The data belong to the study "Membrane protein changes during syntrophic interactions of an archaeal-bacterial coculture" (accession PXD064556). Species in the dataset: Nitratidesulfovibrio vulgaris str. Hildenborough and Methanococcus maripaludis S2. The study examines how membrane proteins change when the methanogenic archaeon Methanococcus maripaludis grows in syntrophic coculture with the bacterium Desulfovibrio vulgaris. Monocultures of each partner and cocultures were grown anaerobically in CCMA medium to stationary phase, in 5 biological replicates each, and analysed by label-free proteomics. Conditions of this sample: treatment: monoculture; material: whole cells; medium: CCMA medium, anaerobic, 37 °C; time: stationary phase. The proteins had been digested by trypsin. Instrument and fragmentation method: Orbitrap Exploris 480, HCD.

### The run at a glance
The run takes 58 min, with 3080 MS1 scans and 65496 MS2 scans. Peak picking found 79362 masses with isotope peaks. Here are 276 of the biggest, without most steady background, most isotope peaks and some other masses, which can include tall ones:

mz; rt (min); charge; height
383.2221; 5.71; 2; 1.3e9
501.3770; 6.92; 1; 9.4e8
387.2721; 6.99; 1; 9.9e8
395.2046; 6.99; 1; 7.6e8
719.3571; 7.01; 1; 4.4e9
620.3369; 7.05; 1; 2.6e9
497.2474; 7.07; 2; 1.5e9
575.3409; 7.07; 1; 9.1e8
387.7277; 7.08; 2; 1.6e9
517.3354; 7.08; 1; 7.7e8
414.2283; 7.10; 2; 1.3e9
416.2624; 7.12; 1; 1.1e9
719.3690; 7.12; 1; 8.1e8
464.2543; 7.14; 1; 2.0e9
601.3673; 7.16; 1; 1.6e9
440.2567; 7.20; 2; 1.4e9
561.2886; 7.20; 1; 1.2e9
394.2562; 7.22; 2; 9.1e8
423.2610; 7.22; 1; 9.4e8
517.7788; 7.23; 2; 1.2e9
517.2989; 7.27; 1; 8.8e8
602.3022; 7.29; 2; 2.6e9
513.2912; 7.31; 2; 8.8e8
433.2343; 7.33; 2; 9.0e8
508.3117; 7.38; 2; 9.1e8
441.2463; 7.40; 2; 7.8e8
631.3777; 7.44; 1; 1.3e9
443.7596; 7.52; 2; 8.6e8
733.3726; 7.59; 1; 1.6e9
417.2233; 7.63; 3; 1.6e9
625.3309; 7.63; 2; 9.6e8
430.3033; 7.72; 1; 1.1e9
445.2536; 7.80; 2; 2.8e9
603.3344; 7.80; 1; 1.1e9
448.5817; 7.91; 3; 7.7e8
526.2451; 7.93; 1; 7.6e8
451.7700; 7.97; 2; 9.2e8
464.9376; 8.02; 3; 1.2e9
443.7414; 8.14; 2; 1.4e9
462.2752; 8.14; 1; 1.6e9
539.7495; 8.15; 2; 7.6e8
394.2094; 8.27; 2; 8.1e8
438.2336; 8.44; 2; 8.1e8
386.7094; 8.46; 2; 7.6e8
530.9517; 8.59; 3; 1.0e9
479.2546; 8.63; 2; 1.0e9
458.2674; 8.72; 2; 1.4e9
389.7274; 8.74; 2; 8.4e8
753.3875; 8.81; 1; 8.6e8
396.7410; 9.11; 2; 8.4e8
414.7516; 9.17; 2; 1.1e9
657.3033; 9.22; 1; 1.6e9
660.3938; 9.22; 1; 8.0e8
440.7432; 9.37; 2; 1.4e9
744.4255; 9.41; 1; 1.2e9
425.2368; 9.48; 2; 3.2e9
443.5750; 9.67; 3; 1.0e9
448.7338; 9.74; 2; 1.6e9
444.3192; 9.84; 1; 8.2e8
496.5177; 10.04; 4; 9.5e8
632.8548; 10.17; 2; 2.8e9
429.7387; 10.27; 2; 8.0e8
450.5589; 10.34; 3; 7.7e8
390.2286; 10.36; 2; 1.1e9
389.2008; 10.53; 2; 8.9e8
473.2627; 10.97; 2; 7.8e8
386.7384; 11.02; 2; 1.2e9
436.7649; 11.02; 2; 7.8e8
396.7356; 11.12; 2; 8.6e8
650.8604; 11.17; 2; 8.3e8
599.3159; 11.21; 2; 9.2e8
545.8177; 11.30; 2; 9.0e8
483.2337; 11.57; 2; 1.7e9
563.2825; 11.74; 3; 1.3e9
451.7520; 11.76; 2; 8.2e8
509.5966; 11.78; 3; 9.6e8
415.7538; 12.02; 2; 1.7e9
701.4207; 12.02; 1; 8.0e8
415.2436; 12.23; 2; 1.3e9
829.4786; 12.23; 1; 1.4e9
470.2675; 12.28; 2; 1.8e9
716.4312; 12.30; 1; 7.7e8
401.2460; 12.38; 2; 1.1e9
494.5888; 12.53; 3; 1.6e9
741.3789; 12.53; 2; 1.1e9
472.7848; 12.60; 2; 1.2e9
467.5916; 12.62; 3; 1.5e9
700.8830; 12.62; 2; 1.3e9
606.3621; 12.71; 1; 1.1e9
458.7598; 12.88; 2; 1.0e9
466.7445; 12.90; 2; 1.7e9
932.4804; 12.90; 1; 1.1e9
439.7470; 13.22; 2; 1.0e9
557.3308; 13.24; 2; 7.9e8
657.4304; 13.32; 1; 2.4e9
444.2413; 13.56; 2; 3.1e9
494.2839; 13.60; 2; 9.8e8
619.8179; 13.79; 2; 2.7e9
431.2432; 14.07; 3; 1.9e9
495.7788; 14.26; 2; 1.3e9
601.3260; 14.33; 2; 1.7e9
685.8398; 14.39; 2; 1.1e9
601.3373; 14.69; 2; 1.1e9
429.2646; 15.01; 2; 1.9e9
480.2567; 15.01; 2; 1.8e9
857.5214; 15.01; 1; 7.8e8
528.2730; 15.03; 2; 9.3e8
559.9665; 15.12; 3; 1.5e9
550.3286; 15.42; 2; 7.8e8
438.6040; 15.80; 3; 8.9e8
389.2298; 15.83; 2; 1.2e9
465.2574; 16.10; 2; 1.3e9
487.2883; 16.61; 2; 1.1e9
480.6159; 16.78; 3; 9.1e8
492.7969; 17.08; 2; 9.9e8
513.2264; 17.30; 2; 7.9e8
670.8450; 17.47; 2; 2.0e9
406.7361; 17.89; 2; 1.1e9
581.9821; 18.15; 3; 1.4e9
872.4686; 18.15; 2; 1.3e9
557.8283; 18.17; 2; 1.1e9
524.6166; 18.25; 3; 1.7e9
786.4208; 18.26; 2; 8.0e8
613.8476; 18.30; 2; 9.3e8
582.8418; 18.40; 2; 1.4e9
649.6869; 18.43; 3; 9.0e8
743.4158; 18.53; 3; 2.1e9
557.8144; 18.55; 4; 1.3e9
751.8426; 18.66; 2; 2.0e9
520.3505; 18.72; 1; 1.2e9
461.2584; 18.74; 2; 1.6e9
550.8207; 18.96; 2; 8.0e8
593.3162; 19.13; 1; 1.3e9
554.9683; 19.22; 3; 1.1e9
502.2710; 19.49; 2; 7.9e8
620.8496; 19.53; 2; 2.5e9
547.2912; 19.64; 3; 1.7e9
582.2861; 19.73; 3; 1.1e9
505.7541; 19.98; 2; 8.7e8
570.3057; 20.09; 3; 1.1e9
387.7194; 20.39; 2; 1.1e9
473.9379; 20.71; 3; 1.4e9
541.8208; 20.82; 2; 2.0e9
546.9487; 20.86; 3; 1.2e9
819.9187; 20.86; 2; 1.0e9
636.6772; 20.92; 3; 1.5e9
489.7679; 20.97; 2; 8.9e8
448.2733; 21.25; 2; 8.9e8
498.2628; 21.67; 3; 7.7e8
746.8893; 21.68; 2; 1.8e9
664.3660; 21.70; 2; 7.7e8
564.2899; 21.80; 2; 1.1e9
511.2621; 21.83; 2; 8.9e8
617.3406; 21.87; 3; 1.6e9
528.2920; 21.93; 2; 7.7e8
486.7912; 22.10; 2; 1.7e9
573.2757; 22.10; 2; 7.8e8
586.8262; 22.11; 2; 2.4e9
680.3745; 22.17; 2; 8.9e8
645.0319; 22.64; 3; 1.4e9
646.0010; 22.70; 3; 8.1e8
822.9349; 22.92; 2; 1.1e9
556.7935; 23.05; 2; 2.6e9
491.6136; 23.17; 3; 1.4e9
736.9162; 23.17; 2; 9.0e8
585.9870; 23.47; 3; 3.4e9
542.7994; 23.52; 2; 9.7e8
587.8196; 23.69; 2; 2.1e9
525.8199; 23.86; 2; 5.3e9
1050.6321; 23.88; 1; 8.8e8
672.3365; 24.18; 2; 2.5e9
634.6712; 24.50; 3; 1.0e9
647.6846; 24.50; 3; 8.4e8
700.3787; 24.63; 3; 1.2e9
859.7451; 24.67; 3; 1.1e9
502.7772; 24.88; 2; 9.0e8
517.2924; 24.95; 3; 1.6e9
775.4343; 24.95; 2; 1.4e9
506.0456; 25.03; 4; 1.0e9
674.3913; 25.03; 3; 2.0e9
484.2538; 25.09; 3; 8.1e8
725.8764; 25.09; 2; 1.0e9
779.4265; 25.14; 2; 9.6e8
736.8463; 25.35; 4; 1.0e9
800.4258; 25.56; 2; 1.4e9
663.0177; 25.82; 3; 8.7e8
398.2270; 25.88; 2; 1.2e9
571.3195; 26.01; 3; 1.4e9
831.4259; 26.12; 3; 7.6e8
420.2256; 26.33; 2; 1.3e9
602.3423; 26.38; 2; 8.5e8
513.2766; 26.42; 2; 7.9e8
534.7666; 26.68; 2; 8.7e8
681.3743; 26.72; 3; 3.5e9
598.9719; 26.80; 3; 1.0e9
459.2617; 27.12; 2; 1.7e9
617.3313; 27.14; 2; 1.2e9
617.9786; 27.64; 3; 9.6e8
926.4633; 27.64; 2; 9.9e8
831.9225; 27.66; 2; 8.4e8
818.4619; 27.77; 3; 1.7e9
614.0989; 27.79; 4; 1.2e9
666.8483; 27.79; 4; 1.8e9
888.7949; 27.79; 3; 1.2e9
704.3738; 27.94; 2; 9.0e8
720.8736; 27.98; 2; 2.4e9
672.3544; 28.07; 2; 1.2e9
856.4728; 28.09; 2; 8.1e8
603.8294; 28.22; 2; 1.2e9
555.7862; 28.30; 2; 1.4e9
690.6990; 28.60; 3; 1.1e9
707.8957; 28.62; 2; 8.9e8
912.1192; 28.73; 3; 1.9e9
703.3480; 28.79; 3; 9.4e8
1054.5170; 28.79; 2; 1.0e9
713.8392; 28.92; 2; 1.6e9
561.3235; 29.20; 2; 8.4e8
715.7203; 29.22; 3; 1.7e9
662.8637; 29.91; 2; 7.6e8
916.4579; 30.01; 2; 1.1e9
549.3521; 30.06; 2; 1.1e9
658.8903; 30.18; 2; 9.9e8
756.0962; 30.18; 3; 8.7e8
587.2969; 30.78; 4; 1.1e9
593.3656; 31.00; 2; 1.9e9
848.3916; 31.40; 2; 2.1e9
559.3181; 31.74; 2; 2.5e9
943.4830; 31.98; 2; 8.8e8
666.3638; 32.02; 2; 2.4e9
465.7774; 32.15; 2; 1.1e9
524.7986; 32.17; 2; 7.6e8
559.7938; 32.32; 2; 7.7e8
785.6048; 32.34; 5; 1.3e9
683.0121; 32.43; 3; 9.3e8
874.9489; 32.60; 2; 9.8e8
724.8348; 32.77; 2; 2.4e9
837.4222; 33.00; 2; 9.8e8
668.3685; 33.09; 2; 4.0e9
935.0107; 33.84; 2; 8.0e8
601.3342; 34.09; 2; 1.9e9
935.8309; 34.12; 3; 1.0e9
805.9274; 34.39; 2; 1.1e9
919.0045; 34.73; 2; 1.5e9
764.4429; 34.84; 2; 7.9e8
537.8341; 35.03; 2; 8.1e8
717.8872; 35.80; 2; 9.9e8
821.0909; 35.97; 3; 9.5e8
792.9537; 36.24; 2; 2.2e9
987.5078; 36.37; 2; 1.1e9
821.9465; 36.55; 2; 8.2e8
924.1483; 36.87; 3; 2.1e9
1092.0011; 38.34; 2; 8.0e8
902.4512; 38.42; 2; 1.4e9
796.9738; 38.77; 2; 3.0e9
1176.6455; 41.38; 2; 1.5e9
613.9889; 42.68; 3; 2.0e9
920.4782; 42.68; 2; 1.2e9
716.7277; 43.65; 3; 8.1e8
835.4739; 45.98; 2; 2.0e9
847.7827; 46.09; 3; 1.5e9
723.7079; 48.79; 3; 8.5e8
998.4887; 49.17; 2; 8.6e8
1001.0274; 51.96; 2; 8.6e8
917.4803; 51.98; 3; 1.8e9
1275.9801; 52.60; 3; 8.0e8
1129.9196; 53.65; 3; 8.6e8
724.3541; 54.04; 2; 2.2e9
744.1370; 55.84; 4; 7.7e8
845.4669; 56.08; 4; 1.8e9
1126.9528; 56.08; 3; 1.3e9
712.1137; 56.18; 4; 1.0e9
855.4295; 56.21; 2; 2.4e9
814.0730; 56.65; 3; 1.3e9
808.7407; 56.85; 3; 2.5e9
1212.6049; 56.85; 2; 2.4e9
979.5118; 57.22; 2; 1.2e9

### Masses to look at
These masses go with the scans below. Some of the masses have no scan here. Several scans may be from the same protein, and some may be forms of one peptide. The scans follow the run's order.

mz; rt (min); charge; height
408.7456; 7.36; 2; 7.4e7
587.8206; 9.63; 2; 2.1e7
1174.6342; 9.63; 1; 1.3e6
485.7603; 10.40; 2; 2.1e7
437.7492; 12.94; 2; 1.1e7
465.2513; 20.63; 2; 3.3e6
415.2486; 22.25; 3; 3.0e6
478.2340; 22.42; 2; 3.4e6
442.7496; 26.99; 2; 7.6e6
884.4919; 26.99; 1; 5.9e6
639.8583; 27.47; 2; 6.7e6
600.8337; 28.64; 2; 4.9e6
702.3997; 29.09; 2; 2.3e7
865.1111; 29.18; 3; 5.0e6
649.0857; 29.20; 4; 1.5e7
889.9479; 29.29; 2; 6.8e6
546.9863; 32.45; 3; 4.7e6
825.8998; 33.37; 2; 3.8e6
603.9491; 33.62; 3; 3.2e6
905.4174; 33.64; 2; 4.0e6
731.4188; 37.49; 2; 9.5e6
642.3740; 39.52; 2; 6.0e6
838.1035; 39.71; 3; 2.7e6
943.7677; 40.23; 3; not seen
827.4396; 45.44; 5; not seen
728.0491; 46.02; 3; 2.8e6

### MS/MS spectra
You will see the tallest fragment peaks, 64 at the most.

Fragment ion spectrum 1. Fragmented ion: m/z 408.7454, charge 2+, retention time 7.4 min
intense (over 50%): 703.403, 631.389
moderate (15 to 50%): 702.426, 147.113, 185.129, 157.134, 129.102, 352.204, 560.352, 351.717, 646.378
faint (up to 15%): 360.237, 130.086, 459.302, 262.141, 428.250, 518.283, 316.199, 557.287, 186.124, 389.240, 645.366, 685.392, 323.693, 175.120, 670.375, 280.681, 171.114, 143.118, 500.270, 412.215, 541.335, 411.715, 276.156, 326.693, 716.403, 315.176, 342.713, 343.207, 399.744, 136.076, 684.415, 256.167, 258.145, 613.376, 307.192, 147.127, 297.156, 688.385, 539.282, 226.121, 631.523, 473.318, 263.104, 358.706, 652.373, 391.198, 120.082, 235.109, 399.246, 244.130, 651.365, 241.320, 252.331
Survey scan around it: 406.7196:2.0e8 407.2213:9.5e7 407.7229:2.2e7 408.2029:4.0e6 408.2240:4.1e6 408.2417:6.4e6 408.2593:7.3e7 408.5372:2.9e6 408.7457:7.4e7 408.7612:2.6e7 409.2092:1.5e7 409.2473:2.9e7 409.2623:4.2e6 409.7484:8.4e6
Rank 1: IGKEIEK
Reliability: weak
Other possibilities: LGKEIEK (weak)
Leucine and isoleucine cannot be told apart here.
Labelled peaks, taking the likeliest candidate:
129.10 → y1-H2O
130.09 → y1-NH3
143.12 → a2
147.11 → y1
171.11 → b2
186.12 → int(GK)
258.15 → y2-H2O
276.16 → y2
315.18 → y5-NH3++
323.69 → y5++
352.20 → y6++
389.24 → y3
399.74 → precursor-H2O++
428.25 → b4
500.27 → y4-H2O
518.28 → y4
541.34 → b5
646.38 → y5
652.37 → b6-H2O
670.38 → b6
685.39 → y6-H2O
703.40 → y6
Further peaks fit a co-eluting peptide: IAATVGKR [z=2] - y1 175.12, b2 185.13, b3 256.17, y3 360.24, y4 459.30, y5 560.35, y6 631.39, y7 702.43

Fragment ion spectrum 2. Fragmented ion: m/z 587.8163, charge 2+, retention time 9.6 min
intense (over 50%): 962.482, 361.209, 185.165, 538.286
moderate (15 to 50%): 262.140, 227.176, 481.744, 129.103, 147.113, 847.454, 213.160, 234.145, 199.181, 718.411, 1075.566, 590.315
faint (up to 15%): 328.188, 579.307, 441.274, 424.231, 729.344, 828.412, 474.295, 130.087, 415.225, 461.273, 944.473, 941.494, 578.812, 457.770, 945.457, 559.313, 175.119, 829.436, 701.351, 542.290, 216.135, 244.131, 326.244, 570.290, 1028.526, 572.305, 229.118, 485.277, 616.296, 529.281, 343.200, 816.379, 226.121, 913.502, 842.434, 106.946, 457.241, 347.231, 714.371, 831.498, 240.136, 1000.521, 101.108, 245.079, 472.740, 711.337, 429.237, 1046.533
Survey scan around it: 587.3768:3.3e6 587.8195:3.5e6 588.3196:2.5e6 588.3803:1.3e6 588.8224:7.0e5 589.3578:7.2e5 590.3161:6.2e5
Rank 1: VLDEKENISK
Reliability: strong
Labelled peaks:
101.11 → imm(K)
129.10 → y1-H2O
130.09 → y1-NH3
147.11 → y1
185.17 → a2
213.16 → b2
216.14 → y2-H2O
229.12 → int(LD)
234.15 → y2
245.08 → int(DE)
328.19 → b3
347.23 → y3
415.23 → y7-H2O++
424.23 → y7++
461.27 → y4
472.74 → y8-H2O++
481.74 → y8++
485.28 → int(KENI)
529.28 → y9-H2O++
538.29 → y9++
572.31 → y5-H2O
578.81 → precursor-H2O++
579.31 → precursor-NH3++
590.32 → y5
714.37 → b6
718.41 → y6
828.41 → b7
829.44 → y7-H2O
847.45 → y7
913.50 → a8
941.49 → b8
944.47 → y8-H2O
945.46 → y8-NH3
962.48 → y8
1028.53 → b9
1075.57 → y9

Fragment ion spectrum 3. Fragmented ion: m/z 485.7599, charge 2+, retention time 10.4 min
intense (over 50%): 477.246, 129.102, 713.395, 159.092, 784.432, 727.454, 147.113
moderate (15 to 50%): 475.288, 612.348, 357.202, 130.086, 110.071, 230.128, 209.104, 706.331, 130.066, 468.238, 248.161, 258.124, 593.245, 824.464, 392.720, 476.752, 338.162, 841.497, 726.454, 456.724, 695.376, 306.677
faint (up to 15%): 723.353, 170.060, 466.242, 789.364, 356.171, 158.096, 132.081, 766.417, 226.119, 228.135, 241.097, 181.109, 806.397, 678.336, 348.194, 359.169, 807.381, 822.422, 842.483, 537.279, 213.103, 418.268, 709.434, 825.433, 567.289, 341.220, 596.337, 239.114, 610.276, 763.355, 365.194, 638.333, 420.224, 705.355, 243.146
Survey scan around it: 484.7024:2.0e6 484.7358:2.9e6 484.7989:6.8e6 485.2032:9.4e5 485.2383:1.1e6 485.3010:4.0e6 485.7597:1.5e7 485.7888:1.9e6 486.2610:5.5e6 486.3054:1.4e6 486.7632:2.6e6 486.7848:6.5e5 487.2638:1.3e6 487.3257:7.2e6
Rank 1: WATHGGITK
Reliability: very strong
Labelled peaks:
110.07 → imm(H)
129.10 → y1-H2O
130.09 → y1-NH3
147.11 → y1
159.09 → imm(W)
228.14 → int(GGI)
230.13 → a2
239.11 → int(TH)
248.16 → y2
258.12 → b2
306.68 → y6++
348.19 → y7-H2O++
357.20 → y7++
359.17 → b3
365.19 → int(HGGI)
392.72 → y8++
418.27 → y4
475.29 → y5
476.75 → precursor-H2O++
477.25 → precursor-NH3++
610.28 → b6
612.35 → y6
705.36 → b7-H2O
713.40 → y7
723.35 → b7
766.42 → y8-H2O
784.43 → y8
806.40 → b8-H2O

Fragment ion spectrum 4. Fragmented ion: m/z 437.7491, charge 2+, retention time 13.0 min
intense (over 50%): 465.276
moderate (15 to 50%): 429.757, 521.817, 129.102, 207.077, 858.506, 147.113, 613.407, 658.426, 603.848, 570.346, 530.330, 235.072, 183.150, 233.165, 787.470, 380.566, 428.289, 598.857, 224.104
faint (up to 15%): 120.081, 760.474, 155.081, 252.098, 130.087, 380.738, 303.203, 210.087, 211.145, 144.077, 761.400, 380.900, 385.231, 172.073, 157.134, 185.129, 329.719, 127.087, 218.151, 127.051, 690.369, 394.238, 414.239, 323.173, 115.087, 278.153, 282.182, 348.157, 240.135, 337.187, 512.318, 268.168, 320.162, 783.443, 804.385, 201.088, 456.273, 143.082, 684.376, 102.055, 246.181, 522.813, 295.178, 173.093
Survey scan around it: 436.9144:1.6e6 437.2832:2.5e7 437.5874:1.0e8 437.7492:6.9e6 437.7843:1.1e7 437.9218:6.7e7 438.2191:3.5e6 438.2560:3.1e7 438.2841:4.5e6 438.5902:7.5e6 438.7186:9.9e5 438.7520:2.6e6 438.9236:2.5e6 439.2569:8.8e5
Rank 1: IAEELTAK
Reliability: weak
Labelled peaks:
102.06 → imm(E)
129.10 → y1-H2O
130.09 → y1-NH3
147.11 → y1
157.13 → a2
185.13 → b2
218.15 → y2
690.37 → y6
761.40 → y7
Further peaks fit a co-eluting peptide: NGPLAAEKVQGVK [z=3] - b2 172.07, y2 246.18, y3 303.20, y5 530.33, y6 658.43, y7 787.47, y8 858.51

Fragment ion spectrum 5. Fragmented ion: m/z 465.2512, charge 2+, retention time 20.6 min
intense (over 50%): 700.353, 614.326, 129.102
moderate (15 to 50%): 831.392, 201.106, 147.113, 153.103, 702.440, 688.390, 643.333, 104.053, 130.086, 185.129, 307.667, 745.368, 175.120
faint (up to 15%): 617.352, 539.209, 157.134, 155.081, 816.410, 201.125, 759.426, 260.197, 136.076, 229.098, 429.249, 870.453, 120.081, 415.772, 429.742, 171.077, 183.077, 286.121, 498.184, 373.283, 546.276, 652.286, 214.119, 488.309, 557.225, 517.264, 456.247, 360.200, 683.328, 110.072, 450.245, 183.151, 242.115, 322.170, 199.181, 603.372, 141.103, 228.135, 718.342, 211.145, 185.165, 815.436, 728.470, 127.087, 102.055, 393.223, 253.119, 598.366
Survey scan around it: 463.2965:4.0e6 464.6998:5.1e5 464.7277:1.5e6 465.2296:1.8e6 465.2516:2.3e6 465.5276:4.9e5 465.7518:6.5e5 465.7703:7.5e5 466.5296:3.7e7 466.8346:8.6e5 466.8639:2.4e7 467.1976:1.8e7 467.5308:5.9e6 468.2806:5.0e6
Rank 1: LAMPLNDR
Reliability: strong
Labelled peaks:
104.05 → imm(M)
157.13 → a2
175.12 → y1
185.13 → b2
307.67 → y5++
456.25 → precursor-H2O++
614.33 → y5
745.37 → y6
816.41 → y7

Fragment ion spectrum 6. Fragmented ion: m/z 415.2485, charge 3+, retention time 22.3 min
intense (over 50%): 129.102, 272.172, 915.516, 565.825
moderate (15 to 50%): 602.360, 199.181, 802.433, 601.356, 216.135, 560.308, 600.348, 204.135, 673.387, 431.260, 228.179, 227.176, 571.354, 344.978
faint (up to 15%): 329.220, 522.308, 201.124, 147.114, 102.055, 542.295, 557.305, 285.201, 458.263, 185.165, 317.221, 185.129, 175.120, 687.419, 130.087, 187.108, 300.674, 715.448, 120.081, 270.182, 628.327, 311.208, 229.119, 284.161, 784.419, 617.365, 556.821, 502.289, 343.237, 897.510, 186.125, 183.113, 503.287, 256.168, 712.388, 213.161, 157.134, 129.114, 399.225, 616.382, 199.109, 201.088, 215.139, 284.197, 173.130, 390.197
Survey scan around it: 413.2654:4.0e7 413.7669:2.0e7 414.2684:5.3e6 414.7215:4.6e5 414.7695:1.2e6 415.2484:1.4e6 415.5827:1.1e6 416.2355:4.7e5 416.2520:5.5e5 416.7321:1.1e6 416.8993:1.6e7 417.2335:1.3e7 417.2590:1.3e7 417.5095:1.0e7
Rank 1: ISKLEIENLGK
Reliability: very strong
Labelled peaks:
102.06 → imm(E)
129.10 → y1-H2O
130.09 → y1-NH3
147.11 → y1
173.13 → a2
183.11 → b2-H2O
186.13 → y2-H2O
187.11 → y2-NH3
201.12 → b2
204.14 → y2
216.14 → y4++
311.21 → b3-H2O
317.22 → y3
329.22 → b3
431.26 → y4
458.26 → y8++
522.31 → y9++
542.30 → y5-H2O
556.82 → y10-H2O++
557.31 → y10-NH3++
560.31 → y5
565.83 → y10++
571.35 → b5
673.39 → y6
784.42 → y7-H2O
802.43 → y7
897.51 → y8-H2O
915.52 → y8

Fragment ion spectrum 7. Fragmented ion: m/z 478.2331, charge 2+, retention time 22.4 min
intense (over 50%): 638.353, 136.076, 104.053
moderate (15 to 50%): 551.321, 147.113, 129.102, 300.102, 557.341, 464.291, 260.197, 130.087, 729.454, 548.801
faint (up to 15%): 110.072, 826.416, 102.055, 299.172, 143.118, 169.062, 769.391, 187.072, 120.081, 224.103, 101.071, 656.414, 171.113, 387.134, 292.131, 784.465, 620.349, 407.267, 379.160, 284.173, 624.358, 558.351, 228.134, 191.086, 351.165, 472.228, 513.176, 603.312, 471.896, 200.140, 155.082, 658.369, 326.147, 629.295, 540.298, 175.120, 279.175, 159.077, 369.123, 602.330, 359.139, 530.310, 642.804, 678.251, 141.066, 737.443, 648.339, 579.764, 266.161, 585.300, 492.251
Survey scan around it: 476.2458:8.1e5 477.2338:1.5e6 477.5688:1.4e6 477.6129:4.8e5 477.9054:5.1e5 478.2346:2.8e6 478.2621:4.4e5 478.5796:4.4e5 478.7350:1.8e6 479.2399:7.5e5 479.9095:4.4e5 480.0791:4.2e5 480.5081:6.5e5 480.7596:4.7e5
Rank 1: EGMSSGFLK
Reliability: very strong
Labelled peaks:
102.06 → a1
104.05 → imm(M)
120.08 → imm(F)
129.10 → y1-H2O
130.09 → y1-NH3
147.11 → y1
159.08 → a2
169.06 → b2-H2O
187.07 → b2
260.20 → y2
292.13 → int(SGF)
300.10 → b3-H2O
379.16 → int(SSGF)
387.13 → b4-H2O
407.27 → y3
464.29 → y4
551.32 → y5
620.35 → y6-H2O
638.35 → y6
678.25 → b7-H2O
769.39 → y7
826.42 → y8

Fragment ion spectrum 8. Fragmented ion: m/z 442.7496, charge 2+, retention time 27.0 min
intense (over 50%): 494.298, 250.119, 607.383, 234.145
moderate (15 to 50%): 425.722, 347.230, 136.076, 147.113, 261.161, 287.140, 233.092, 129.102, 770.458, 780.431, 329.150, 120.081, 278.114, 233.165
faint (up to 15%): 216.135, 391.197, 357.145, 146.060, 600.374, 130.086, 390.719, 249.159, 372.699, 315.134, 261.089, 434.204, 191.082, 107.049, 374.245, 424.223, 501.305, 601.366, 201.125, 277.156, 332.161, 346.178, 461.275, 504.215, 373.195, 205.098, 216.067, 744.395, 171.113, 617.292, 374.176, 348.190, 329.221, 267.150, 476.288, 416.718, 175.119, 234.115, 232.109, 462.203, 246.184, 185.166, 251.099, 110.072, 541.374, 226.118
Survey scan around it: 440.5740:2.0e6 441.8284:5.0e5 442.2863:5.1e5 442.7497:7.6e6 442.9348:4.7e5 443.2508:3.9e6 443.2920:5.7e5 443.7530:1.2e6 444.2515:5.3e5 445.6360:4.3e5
Rank 1: NYLFISK
Reliability: very strong
Labelled peaks:
120.08 → imm(F)
129.10 → y1-H2O
130.09 → y1-NH3
136.08 → imm(Y)
147.11 → y1
201.13 → int(IS)
216.14 → y2-H2O
233.17 → int(LF-CO)
234.15 → y2
249.16 → int(YL-CO)
250.12 → a2
261.09 → b2-NH3
261.16 → int(LF)
277.16 → int(YL)
278.11 → b2
329.22 → y3-H2O
347.23 → y3
348.19 → int(FIS)
374.18 → b3-NH3
374.25 → int(LFI)
391.20 → b3
424.22 → int(YLF)
461.28 → int(LFIS)
476.29 → y4-H2O
494.30 → y4
607.38 → y5

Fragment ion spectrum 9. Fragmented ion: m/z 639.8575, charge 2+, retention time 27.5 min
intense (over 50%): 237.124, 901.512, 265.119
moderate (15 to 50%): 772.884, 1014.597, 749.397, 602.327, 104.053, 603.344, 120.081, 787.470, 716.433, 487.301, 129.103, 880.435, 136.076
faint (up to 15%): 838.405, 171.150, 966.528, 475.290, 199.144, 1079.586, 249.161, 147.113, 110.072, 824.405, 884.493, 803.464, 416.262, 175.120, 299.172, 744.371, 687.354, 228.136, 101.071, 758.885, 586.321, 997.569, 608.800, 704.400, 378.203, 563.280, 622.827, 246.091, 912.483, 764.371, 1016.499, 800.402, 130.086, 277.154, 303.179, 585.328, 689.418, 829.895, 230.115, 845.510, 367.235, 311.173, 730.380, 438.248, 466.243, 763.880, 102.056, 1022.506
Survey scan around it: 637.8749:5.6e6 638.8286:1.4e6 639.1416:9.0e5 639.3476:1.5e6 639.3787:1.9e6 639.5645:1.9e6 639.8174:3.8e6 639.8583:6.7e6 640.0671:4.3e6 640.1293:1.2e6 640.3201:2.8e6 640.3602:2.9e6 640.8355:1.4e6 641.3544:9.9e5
Rank 1: TYINAIQNTIK
Reliability: very strong
Labelled peaks:
101.07 → imm(Q)
129.10 → y1-H2O
130.09 → y1-NH3
136.08 → imm(Y)
147.11 → y1
228.14 → int(IN)
237.12 → a2
249.16 → int(YI-CO)
265.12 → b2
277.15 → int(YI)
299.17 → int(INA)
378.20 → b3
475.29 → y4
563.28 → b5
586.32 → y5-NH3
603.34 → y5
716.43 → y6
787.47 → y7
884.49 → y8-NH3
901.51 → y8
997.57 → y9-NH3
1014.60 → y9
Further peaks fit a co-eluting peptide: GATVHGHSLRLDENGMMFDALQR [z=4] - y1 175.12, b3 230.12, y2 303.18, y3 416.26, b5 466.24, y4 487.30, y5 602.33, y6 749.40, y7 880.44

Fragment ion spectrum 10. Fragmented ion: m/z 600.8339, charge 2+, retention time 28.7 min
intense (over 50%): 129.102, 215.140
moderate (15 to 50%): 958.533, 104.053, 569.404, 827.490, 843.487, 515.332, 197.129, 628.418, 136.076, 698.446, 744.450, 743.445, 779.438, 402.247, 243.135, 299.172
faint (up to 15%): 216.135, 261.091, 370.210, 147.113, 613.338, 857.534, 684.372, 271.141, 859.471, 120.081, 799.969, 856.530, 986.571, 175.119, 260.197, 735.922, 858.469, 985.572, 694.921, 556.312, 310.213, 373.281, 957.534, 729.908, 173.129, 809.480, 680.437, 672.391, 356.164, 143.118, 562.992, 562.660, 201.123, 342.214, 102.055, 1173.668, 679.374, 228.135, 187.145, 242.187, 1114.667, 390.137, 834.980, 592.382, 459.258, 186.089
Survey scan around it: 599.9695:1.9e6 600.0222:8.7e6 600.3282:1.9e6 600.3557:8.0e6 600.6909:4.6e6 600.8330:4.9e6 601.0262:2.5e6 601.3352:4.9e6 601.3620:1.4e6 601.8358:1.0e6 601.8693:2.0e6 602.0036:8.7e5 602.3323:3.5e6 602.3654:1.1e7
Rank 1: EIMEEPVILK
Reliability: very strong
Labelled peaks:
102.06 → a1
104.05 → imm(M)
129.10 → y1-H2O
147.11 → y1
215.14 → a2
243.14 → b2
260.20 → y2
310.21 → int(PVI)
356.16 → b3-H2O
373.28 → y3
390.14 → int(MEE)
569.40 → y5
680.44 → y6-H2O
698.45 → y6
809.48 → y7-H2O
827.49 → y7
958.53 → y8
Further peaks fit a co-eluting peptide: IKVDGLSKVDDLNLIR [z=3] - y1 175.12, b2 242.19, y4 515.33, y5 628.42, y6 743.45, y7 858.47, y8 957.53

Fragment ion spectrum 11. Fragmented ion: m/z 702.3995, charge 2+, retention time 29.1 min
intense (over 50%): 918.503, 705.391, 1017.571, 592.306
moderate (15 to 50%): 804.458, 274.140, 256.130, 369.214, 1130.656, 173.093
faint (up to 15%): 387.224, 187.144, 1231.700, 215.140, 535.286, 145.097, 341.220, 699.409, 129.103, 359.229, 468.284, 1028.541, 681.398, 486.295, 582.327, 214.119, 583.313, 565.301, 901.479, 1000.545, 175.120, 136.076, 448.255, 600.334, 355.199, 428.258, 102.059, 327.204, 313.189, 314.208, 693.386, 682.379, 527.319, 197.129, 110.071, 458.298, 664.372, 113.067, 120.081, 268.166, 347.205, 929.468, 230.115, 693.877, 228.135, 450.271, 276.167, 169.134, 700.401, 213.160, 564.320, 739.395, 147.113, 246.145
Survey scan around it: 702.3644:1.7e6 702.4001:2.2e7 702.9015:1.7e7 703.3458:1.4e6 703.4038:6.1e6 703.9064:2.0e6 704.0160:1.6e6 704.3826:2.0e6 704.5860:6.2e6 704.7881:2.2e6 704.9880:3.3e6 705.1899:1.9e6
Rank 1: TATIVNVLGSTATR
Reliability: very strong
Labelled peaks:
145.10 → a2
173.09 → b2
175.12 → y1
187.14 → int(TI-CO)
197.13 → int(TI-H2O)
213.16 → int(IV)
214.12 → int(VN)
215.14 → int(TI)
246.15 → a3
256.13 → b3-H2O
274.14 → b3
276.17 → y2
313.19 → int(VNV)
314.21 → int(TIV)
327.20 → int(IVN)
347.21 → y3
359.23 → a4
369.21 → b4-H2O
387.22 → b4
448.26 → y4
458.30 → a5
468.28 → b5-H2O
486.30 → b5
535.29 → y5
582.33 → b6-H2O
583.31 → b6-NH3
592.31 → y6
600.33 → b6
681.40 → b7-H2O
682.38 → b7-NH3
693.39 → precursor-H2O++
699.41 → b7
705.39 → y7
804.46 → y8
901.48 → y9-NH3
918.50 → y9
1000.55 → y10-NH3
1017.57 → y10
1130.66 → y11
1231.70 → y12

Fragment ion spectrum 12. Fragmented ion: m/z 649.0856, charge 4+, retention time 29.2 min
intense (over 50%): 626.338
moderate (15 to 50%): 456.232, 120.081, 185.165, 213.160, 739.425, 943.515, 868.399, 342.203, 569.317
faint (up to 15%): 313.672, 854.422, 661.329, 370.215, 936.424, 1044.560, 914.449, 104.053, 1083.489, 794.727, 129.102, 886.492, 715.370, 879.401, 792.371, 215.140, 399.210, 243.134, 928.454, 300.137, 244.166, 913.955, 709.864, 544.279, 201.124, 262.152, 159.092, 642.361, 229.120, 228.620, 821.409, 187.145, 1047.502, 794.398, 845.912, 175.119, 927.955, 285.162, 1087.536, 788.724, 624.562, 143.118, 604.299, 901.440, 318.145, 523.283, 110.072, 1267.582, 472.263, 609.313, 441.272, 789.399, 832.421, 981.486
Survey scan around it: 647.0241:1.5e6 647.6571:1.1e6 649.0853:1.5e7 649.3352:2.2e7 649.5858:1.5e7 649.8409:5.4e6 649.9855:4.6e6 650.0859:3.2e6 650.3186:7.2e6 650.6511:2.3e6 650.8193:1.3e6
Rank 1: VLEVSKKENFEDMTGFIGIGHSR
Reliability: very strong
Labelled peaks:
104.05 → imm(M)
110.07 → imm(H)
120.08 → imm(F)
175.12 → y1
185.17 → a2
201.12 → int(EV-CO)
213.16 → b2
215.14 → int(LE-CO)
228.62 → y4++
229.12 → int(EV)
243.13 → int(LE)
262.15 → y2
285.16 → y5++
313.67 → y6++
342.20 → b3
370.22 → y7++
399.21 → y3
441.27 → b4
456.23 → y4
472.26 → y9++
569.32 → y5
609.31 → y6-NH3
626.34 → y6
709.86 → b12++
739.43 → y7
794.40 → y21+++
794.73 → y21+++ 13C
845.91 → b15-NH3++
854.42 → b15++
886.49 → y8
927.96 → b16++
928.45 → b16++ 13C
943.52 → y9
1044.56 → y10

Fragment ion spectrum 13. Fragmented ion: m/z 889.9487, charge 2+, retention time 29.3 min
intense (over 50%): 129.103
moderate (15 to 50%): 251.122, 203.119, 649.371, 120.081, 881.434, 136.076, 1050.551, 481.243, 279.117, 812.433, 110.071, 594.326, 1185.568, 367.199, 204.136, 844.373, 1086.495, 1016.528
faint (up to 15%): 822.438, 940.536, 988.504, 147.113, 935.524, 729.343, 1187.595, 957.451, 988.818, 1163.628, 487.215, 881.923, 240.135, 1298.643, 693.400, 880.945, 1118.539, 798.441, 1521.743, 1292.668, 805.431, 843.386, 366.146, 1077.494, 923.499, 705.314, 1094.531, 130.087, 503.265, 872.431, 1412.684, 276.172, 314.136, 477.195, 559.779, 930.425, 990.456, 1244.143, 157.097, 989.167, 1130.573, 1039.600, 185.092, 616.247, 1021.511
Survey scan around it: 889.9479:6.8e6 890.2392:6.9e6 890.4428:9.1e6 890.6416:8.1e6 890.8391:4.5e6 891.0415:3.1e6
Rank 1: KENDEIDIEVLNYGK
Reliability: very strong
Labelled peaks:
129.10 → y1-H2O
130.09 → y1-NH3
136.08 → imm(Y)
147.11 → y1
204.14 → y2
240.14 → b2-H2O
367.20 → y3
481.24 → y4
487.22 → b4
594.33 → y5
693.40 → y6
729.34 → b6
822.44 → y7
844.37 → b7
880.95 → precursor-H2O++
881.43 → precursor-NH3++
935.52 → y8
957.45 → b8
1050.55 → y9
1086.50 → b9
1163.63 → y10
1185.57 → b10
1292.67 → y11
1298.64 → b11
1412.68 → b12
1521.74 → y13

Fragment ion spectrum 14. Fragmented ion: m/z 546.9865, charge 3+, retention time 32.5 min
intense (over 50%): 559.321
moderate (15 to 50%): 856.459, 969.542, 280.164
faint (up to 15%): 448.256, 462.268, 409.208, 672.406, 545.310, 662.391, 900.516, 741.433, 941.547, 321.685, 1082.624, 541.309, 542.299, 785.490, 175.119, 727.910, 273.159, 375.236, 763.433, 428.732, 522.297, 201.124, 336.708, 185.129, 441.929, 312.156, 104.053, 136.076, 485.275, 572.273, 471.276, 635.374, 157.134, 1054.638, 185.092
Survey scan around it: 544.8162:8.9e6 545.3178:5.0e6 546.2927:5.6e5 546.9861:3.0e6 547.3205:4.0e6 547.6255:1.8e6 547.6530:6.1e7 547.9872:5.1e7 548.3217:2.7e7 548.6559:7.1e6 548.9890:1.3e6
Relative to scan 5, this peptide measures about 709.45 Da heavier. Shared peaks include that scan's b2 and y1. Moved by the same mass, divided by the ion's charge: that scan's y5++ to 662.39 (y11++ here).
Rank 1: LAMPLNDRDIVILR
Reliability: moderate
Labelled peaks:
104.05 → imm(M)
157.13 → a2
175.12 → y1
185.13 → b2
441.93 → y11+++
541.31 → precursor-NH3+++
662.39 → y11++
727.91 → y12++
763.43 → y13++
Further peaks fit a co-eluting peptide: KGVYPPVDILPSLSR [z=3] - y3 375.24, b4 448.26, y4 462.27, b5 545.31, y5 559.32, y6 672.41, b7 741.43, y7 785.49, b8 856.46, y8 900.52, b9 969.54, b10 1082.62

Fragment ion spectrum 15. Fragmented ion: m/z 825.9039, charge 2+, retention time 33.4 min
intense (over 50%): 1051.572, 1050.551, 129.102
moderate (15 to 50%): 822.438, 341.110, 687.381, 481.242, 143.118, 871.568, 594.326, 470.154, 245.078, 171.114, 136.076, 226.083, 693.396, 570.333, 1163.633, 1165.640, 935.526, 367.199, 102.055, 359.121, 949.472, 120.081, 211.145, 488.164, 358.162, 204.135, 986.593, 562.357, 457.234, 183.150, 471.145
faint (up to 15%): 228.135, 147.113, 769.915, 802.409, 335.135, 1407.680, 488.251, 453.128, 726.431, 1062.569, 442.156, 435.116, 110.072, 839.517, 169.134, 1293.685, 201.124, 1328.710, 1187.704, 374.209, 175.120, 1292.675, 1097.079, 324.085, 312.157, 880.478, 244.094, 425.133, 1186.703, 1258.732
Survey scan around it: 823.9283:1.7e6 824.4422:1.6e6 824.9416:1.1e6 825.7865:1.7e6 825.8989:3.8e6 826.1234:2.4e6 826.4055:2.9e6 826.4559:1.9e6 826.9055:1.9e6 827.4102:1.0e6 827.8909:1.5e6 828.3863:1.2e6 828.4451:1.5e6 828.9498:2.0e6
Relative to scan 13, this peptide measures about 128.09 Da lighter. Recurring here: scan 13's y4, y5, y6, y7, y8, y9, y10 and y11. Shifted by that mass: scan 13's b4 to 359.12 (b3 here).
Rank 1: ENDEIDIEVLNYGK
Reliability: very strong
Labelled peaks:
102.06 → a1
129.10 → y1-H2O
136.08 → imm(Y)
147.11 → y1
204.14 → y2
226.08 → b2-H2O
228.14 → int(LN)
244.09 → b2
245.08 → int(DE)
335.14 → int(NYG)
341.11 → b3-H2O
358.16 → int(DEI)
359.12 → b3
367.20 → y3
457.23 → int(DIEV)
470.15 → b4-H2O
481.24 → y4
488.16 → b4
594.33 → y5
693.40 → y6
822.44 → y7
935.53 → y8
1050.55 → y9
1163.63 → y10
1292.68 → y11
1293.69 → y11 13C
Further peaks fit a co-eluting peptide: AVINGYVSVEGEASIDPVISLSKK [z=3] - b2 171.11, y5 562.36, y8 871.57, y9 986.59, y11 1186.70

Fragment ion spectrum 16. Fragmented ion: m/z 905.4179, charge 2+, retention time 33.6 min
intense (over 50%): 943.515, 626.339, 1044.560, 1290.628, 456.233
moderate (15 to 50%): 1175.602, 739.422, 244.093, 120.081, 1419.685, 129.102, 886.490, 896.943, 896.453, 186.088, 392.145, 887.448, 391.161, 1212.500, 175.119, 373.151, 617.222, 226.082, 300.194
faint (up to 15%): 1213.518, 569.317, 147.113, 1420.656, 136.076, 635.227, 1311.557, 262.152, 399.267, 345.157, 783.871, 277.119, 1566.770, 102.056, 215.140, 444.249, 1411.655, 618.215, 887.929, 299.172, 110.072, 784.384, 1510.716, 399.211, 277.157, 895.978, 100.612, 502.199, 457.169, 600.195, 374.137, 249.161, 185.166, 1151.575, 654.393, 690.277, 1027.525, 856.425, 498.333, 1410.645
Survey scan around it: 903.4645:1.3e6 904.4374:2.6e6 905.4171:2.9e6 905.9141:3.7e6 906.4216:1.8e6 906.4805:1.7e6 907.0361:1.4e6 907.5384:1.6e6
Against scan 12, the neutral mass is about 783.49 Da lighter. Shared peaks include that scan's y3, y4, y5, y6, y7, y8, y9 and y10.
Rank 1: ENFEDMTGFIGIGHSR
Reliability: very strong
Labelled peaks:
102.06 → a1
110.07 → imm(H)
120.08 → imm(F)
175.12 → y1
226.08 → b2-H2O
244.09 → b2
262.15 → y2
277.12 → int(FE)
373.15 → b3-H2O
374.14 → b3-NH3
391.16 → b3
392.15 → int(FED)
399.21 → y3
456.23 → y4
502.20 → b4-H2O
569.32 → y5
617.22 → b5-H2O
626.34 → y6
635.23 → b5
739.42 → y7
783.87 → y14++
886.49 → y8
943.52 → y9
1027.53 → y10-NH3
1044.56 → y10
1175.60 → y11
1290.63 → y12

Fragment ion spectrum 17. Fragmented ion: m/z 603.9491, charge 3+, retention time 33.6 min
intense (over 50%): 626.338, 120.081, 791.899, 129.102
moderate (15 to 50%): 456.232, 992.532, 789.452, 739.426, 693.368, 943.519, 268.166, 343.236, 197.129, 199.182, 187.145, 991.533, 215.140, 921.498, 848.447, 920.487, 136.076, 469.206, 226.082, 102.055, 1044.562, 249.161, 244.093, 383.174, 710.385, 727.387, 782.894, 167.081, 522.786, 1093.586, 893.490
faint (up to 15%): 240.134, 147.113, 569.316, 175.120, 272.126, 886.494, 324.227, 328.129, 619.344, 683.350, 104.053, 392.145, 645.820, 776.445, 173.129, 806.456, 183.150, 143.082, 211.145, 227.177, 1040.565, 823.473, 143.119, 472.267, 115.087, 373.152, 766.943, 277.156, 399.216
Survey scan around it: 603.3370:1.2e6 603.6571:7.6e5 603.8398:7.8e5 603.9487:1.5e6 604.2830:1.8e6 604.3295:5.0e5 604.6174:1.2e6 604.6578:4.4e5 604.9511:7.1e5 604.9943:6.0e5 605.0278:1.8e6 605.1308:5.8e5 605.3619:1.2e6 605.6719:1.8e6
Same neutral mass as scan 16, at another charge and at about the same time. The peaks in common include scan 16's y3, y4, y5, y6, y7, y8, y9 and y10.
Rank 1: ENFEDMTGFIGIGHSR
Reliability: very strong
Labelled peaks:
102.06 → a1
104.05 → imm(M)
120.08 → imm(F)
175.12 → y1
226.08 → b2-H2O
244.09 → b2
373.15 → b3-H2O
392.15 → int(FED)
399.22 → y3
456.23 → y4
472.27 → y9++
522.79 → y10++
569.32 → y5
626.34 → y6
645.82 → y12++
739.43 → y7
886.49 → y8
943.52 → y9
1044.56 → y10
Further peaks fit a co-eluting peptide: LTAMGIFEPVK [z=2] - y1 147.11, b2 215.14, y3 343.24, y5 619.34, y7 789.45, y9 991.53

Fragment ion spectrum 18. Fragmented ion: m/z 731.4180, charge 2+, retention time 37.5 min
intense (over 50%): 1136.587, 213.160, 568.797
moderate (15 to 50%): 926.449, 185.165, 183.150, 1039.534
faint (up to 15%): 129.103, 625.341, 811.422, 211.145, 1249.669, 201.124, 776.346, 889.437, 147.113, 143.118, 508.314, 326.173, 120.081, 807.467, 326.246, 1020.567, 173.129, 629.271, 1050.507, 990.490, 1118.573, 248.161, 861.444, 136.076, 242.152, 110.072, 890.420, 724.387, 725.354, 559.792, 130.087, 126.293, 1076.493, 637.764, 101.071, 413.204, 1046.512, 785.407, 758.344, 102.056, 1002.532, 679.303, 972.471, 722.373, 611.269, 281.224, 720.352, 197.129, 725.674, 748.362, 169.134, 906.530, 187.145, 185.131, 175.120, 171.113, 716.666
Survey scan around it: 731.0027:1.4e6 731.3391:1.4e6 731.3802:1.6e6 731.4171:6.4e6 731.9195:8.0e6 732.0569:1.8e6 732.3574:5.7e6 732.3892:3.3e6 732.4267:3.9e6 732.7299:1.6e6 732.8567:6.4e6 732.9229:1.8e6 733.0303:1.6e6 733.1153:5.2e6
Rank 1: LVIPIDSSEFLTK
Reliability: very strong
Labelled peaks:
102.06 → imm(E)
120.08 → imm(F)
129.10 → y1-H2O
130.09 → y1-NH3
147.11 → y1
183.15 → int(IP-CO)
185.17 → a2
211.15 → int(IP)
213.16 → b2
248.16 → y2
326.17 → int(PID)
326.25 → b3
413.20 → int(PIDS)
508.31 → y4
559.79 → y10-H2O++
568.80 → y10++
625.34 → y11++
724.39 → y6
807.47 → b8-H2O
811.42 → y7
926.45 → y8
1039.53 → y9
1118.57 → y10-H2O
1136.59 → y10
1249.67 → y11

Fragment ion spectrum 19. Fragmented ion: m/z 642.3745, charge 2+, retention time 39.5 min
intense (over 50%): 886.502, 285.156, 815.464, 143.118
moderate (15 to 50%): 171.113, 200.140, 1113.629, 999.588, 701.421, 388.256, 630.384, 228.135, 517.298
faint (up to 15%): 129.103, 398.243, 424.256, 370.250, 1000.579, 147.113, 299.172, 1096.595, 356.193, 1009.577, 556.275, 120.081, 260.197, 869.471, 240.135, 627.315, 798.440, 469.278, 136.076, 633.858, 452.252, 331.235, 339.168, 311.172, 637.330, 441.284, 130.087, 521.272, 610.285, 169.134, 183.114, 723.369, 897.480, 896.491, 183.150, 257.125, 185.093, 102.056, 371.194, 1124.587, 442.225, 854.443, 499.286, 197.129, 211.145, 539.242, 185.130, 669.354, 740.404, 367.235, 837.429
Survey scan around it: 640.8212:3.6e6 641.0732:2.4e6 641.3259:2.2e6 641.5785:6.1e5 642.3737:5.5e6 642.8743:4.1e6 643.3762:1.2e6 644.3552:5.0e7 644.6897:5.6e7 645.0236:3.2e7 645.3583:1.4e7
Rank 1: GINLANALEGALK
Reliability: very strong
Labelled peaks:
102.06 → imm(E)
129.10 → y1-H2O
130.09 → y1-NH3
143.12 → a2
147.11 → y1
171.11 → b2
185.13 → int(LA)
200.14 → int(IN-CO)
228.14 → int(IN)
257.13 → int(ANA)
260.20 → y2
285.16 → b3
299.17 → int(NLA)
331.24 → y3
371.19 → int(ALEG)
388.26 → y4
398.24 → b4
441.28 → a5
452.25 → b5-NH3
469.28 → b5
499.29 → y5-H2O
517.30 → y5
630.38 → y6
633.86 → precursor-NH3++
637.33 → b7-NH3
701.42 → y7
798.44 → y8-NH3
815.46 → y8
869.47 → y9-NH3
886.50 → y9
896.49 → b9
999.59 → y10
1096.60 → y11-NH3
1113.63 → y11

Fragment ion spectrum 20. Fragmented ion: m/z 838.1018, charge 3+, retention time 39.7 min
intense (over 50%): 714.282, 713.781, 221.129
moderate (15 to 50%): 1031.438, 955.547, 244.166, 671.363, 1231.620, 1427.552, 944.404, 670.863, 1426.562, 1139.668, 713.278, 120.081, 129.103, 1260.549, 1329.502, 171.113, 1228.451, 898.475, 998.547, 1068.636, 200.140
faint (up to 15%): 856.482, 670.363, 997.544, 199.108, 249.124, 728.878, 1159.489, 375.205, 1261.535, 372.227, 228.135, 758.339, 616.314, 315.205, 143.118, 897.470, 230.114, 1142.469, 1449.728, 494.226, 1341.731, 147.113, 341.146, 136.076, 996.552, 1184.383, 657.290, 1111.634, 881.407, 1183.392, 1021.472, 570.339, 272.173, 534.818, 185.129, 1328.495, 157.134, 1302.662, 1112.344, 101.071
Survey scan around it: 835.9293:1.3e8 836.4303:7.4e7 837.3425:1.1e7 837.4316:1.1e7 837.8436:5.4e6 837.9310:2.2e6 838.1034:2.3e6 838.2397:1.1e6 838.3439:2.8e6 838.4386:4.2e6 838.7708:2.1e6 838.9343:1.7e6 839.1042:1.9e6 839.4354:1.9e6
Rank 1: GIVDEKTLVIAITQSGETYDTMK
Reliability: very strong
Labelled peaks:
101.07 → imm(Q)
129.10 → y1-H2O
136.08 → imm(Y)
143.12 → a2
147.11 → y1
171.11 → b2
494.23 → y4
534.82 → b10++
570.34 → b11++
657.29 → y5
758.34 → y6
856.48 → b8
944.40 → y8
955.55 → b9
1031.44 → y9
1068.64 → b10
1139.67 → b11
1142.47 → y10-NH3
1159.49 → y10
1260.55 → y11

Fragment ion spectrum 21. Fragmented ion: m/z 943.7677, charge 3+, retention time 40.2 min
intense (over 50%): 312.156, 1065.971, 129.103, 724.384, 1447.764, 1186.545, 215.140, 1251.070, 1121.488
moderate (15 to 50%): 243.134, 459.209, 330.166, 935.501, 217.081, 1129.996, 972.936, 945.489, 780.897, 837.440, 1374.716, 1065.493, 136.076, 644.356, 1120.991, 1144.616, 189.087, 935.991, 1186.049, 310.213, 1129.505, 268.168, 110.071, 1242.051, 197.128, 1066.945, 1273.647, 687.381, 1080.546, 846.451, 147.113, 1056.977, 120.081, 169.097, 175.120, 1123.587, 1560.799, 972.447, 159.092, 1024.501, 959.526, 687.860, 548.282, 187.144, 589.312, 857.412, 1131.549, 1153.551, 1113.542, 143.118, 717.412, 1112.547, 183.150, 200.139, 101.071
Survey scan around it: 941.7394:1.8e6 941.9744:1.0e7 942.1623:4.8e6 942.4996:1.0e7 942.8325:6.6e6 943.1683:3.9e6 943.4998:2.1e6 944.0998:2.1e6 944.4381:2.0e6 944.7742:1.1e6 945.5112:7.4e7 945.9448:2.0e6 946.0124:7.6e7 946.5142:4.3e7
Rank 1: DTIELQWDMESAEKEGYEHFMLK
Reliability: strong
Labelled peaks:
101.07 → imm(Q)
110.07 → imm(H)
120.08 → imm(F)
129.10 → y1-H2O
136.08 → imm(Y)
147.11 → y1
159.09 → imm(W)
189.09 → a2
217.08 → b2
312.16 → b3-H2O
330.17 → b3
459.21 → b4
972.45 → y16++
1024.50 → y8
1056.98 → y17-NH3++
1065.49 → y17++
1120.99 → y18-NH3++
1121.49 → y18-NH3++ 13C
1129.51 → y18++
1153.55 → y9
1186.05 → y19++
1186.55 → y19++ 13C
1242.05 → y20-NH3++

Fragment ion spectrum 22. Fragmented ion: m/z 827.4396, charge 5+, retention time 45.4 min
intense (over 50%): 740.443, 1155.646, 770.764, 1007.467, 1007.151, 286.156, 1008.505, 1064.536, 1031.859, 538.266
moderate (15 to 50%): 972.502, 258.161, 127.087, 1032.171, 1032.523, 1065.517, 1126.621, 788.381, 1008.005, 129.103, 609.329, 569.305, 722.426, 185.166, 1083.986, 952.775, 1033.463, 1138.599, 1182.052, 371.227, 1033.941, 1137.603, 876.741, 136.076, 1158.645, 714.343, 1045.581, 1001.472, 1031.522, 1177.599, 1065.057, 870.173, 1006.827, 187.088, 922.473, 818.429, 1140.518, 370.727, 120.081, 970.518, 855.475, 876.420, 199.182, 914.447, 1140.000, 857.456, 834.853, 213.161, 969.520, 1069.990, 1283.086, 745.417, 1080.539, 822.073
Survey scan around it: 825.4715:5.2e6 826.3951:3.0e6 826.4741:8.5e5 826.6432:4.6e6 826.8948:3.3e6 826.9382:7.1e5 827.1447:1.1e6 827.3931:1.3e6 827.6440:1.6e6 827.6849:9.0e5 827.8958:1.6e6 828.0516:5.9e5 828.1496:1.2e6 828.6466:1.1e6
Rank 1: HGTISLIDENMDTVALIPPSKSELLNSVLSNVEEIKAR
Reliability: weak
Labelled peaks:
609.33 → b6
714.34 → b13++
722.43 → b7
745.42 → y6
770.76 → y21+++
1045.58 → y9
1080.54 → b10
1155.65 → y21++
1158.65 → y10

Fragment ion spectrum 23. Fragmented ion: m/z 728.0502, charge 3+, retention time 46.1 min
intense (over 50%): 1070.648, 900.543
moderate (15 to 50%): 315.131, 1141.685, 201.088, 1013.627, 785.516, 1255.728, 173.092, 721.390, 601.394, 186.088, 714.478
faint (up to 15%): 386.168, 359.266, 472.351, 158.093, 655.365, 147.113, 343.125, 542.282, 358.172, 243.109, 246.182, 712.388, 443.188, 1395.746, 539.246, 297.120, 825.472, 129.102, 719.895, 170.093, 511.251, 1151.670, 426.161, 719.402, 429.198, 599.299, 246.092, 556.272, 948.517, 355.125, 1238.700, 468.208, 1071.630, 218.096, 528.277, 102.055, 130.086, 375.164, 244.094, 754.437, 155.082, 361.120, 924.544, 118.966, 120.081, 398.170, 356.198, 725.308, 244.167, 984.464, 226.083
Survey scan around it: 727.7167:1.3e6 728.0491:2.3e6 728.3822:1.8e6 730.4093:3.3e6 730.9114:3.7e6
Rank 1: NMDIFEKELLNIPNYISK at M+1
Reliability: weak
Labelled peaks:
102.06 → imm(E)
120.08 → imm(F)
129.10 → y1-H2O
130.09 → y1-NH3
147.11 → y1
218.10 → a2
246.09 → b2
361.12 → b3
721.39 → y6
948.52 → y8

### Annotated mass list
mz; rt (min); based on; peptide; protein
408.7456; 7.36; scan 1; IGKEIEK (I or L uncertain); glmS
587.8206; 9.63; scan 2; VLDEKENISK; glmS
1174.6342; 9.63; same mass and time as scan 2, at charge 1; VLDEKENISK; glmS
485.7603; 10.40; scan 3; WATHGGITK; glmS
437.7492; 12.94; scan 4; IAEELTAK (uncertain); glmS, if the peptide is right
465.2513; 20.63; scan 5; LAMPLNDR; glmS
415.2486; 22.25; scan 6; ISKLEIENLGK; glmS
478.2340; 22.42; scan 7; EGMSSGFLK; glmS
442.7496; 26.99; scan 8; NYLFISK; glmS
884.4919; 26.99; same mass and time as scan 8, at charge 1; NYLFISK; glmS
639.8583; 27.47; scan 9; TYINAIQNTIK; glmS
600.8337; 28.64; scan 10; EIMEEPVILK; glmS
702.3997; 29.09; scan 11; TATIVNVLGSTATR; glmS
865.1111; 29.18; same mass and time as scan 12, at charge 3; VLEVSKKENFEDMTGFIGIGHSR; glmS
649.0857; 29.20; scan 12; VLEVSKKENFEDMTGFIGIGHSR; glmS
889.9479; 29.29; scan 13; KENDEIDIEVLNYGK; glmS
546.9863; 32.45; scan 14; LAMPLNDRDIVILR (uncertain); glmS, if the peptide is right
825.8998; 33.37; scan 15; ENDEIDIEVLNYGK; glmS
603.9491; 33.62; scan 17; ENFEDMTGFIGIGHSR; glmS
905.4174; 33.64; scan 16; ENFEDMTGFIGIGHSR; glmS
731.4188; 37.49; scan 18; LVIPIDSSEFLTK; glmS
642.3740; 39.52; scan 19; GINLANALEGALK; glmS
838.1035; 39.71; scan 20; GIVDEKTLVIAITQSGETYDTMK; glmS
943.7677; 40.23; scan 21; DTIELQWDMESAEKEGYEHFMLK; glmS
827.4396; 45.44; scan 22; HGTISLIDENMDTVALIPPSKSELLNSVLSNVEEIKAR (uncertain); glmS, if the peptide is right
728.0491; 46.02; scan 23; NMDIFEKELLNIPNYISK at M+1 (uncertain); glmS, if the peptide is right

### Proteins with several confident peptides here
- Scans 1, 2, 3, 5, 6, 7, 8, 9, 10, 11, 12, 13, 15, 16, 17, 18, 19, 20 and 21: 18 peptides of Glutamine--fructose-6-phosphate aminotransferase [isomerizing] (glmS, Q6LWM9). These scans cover residues 50-81, 146-156, 208-215, 222-236, 241-273, 278-292, 321-356, 368-381, 442-451, 460-479 and 489-497 of its 599 residues. Scans 4, 14, 22 and 23 may belong here too.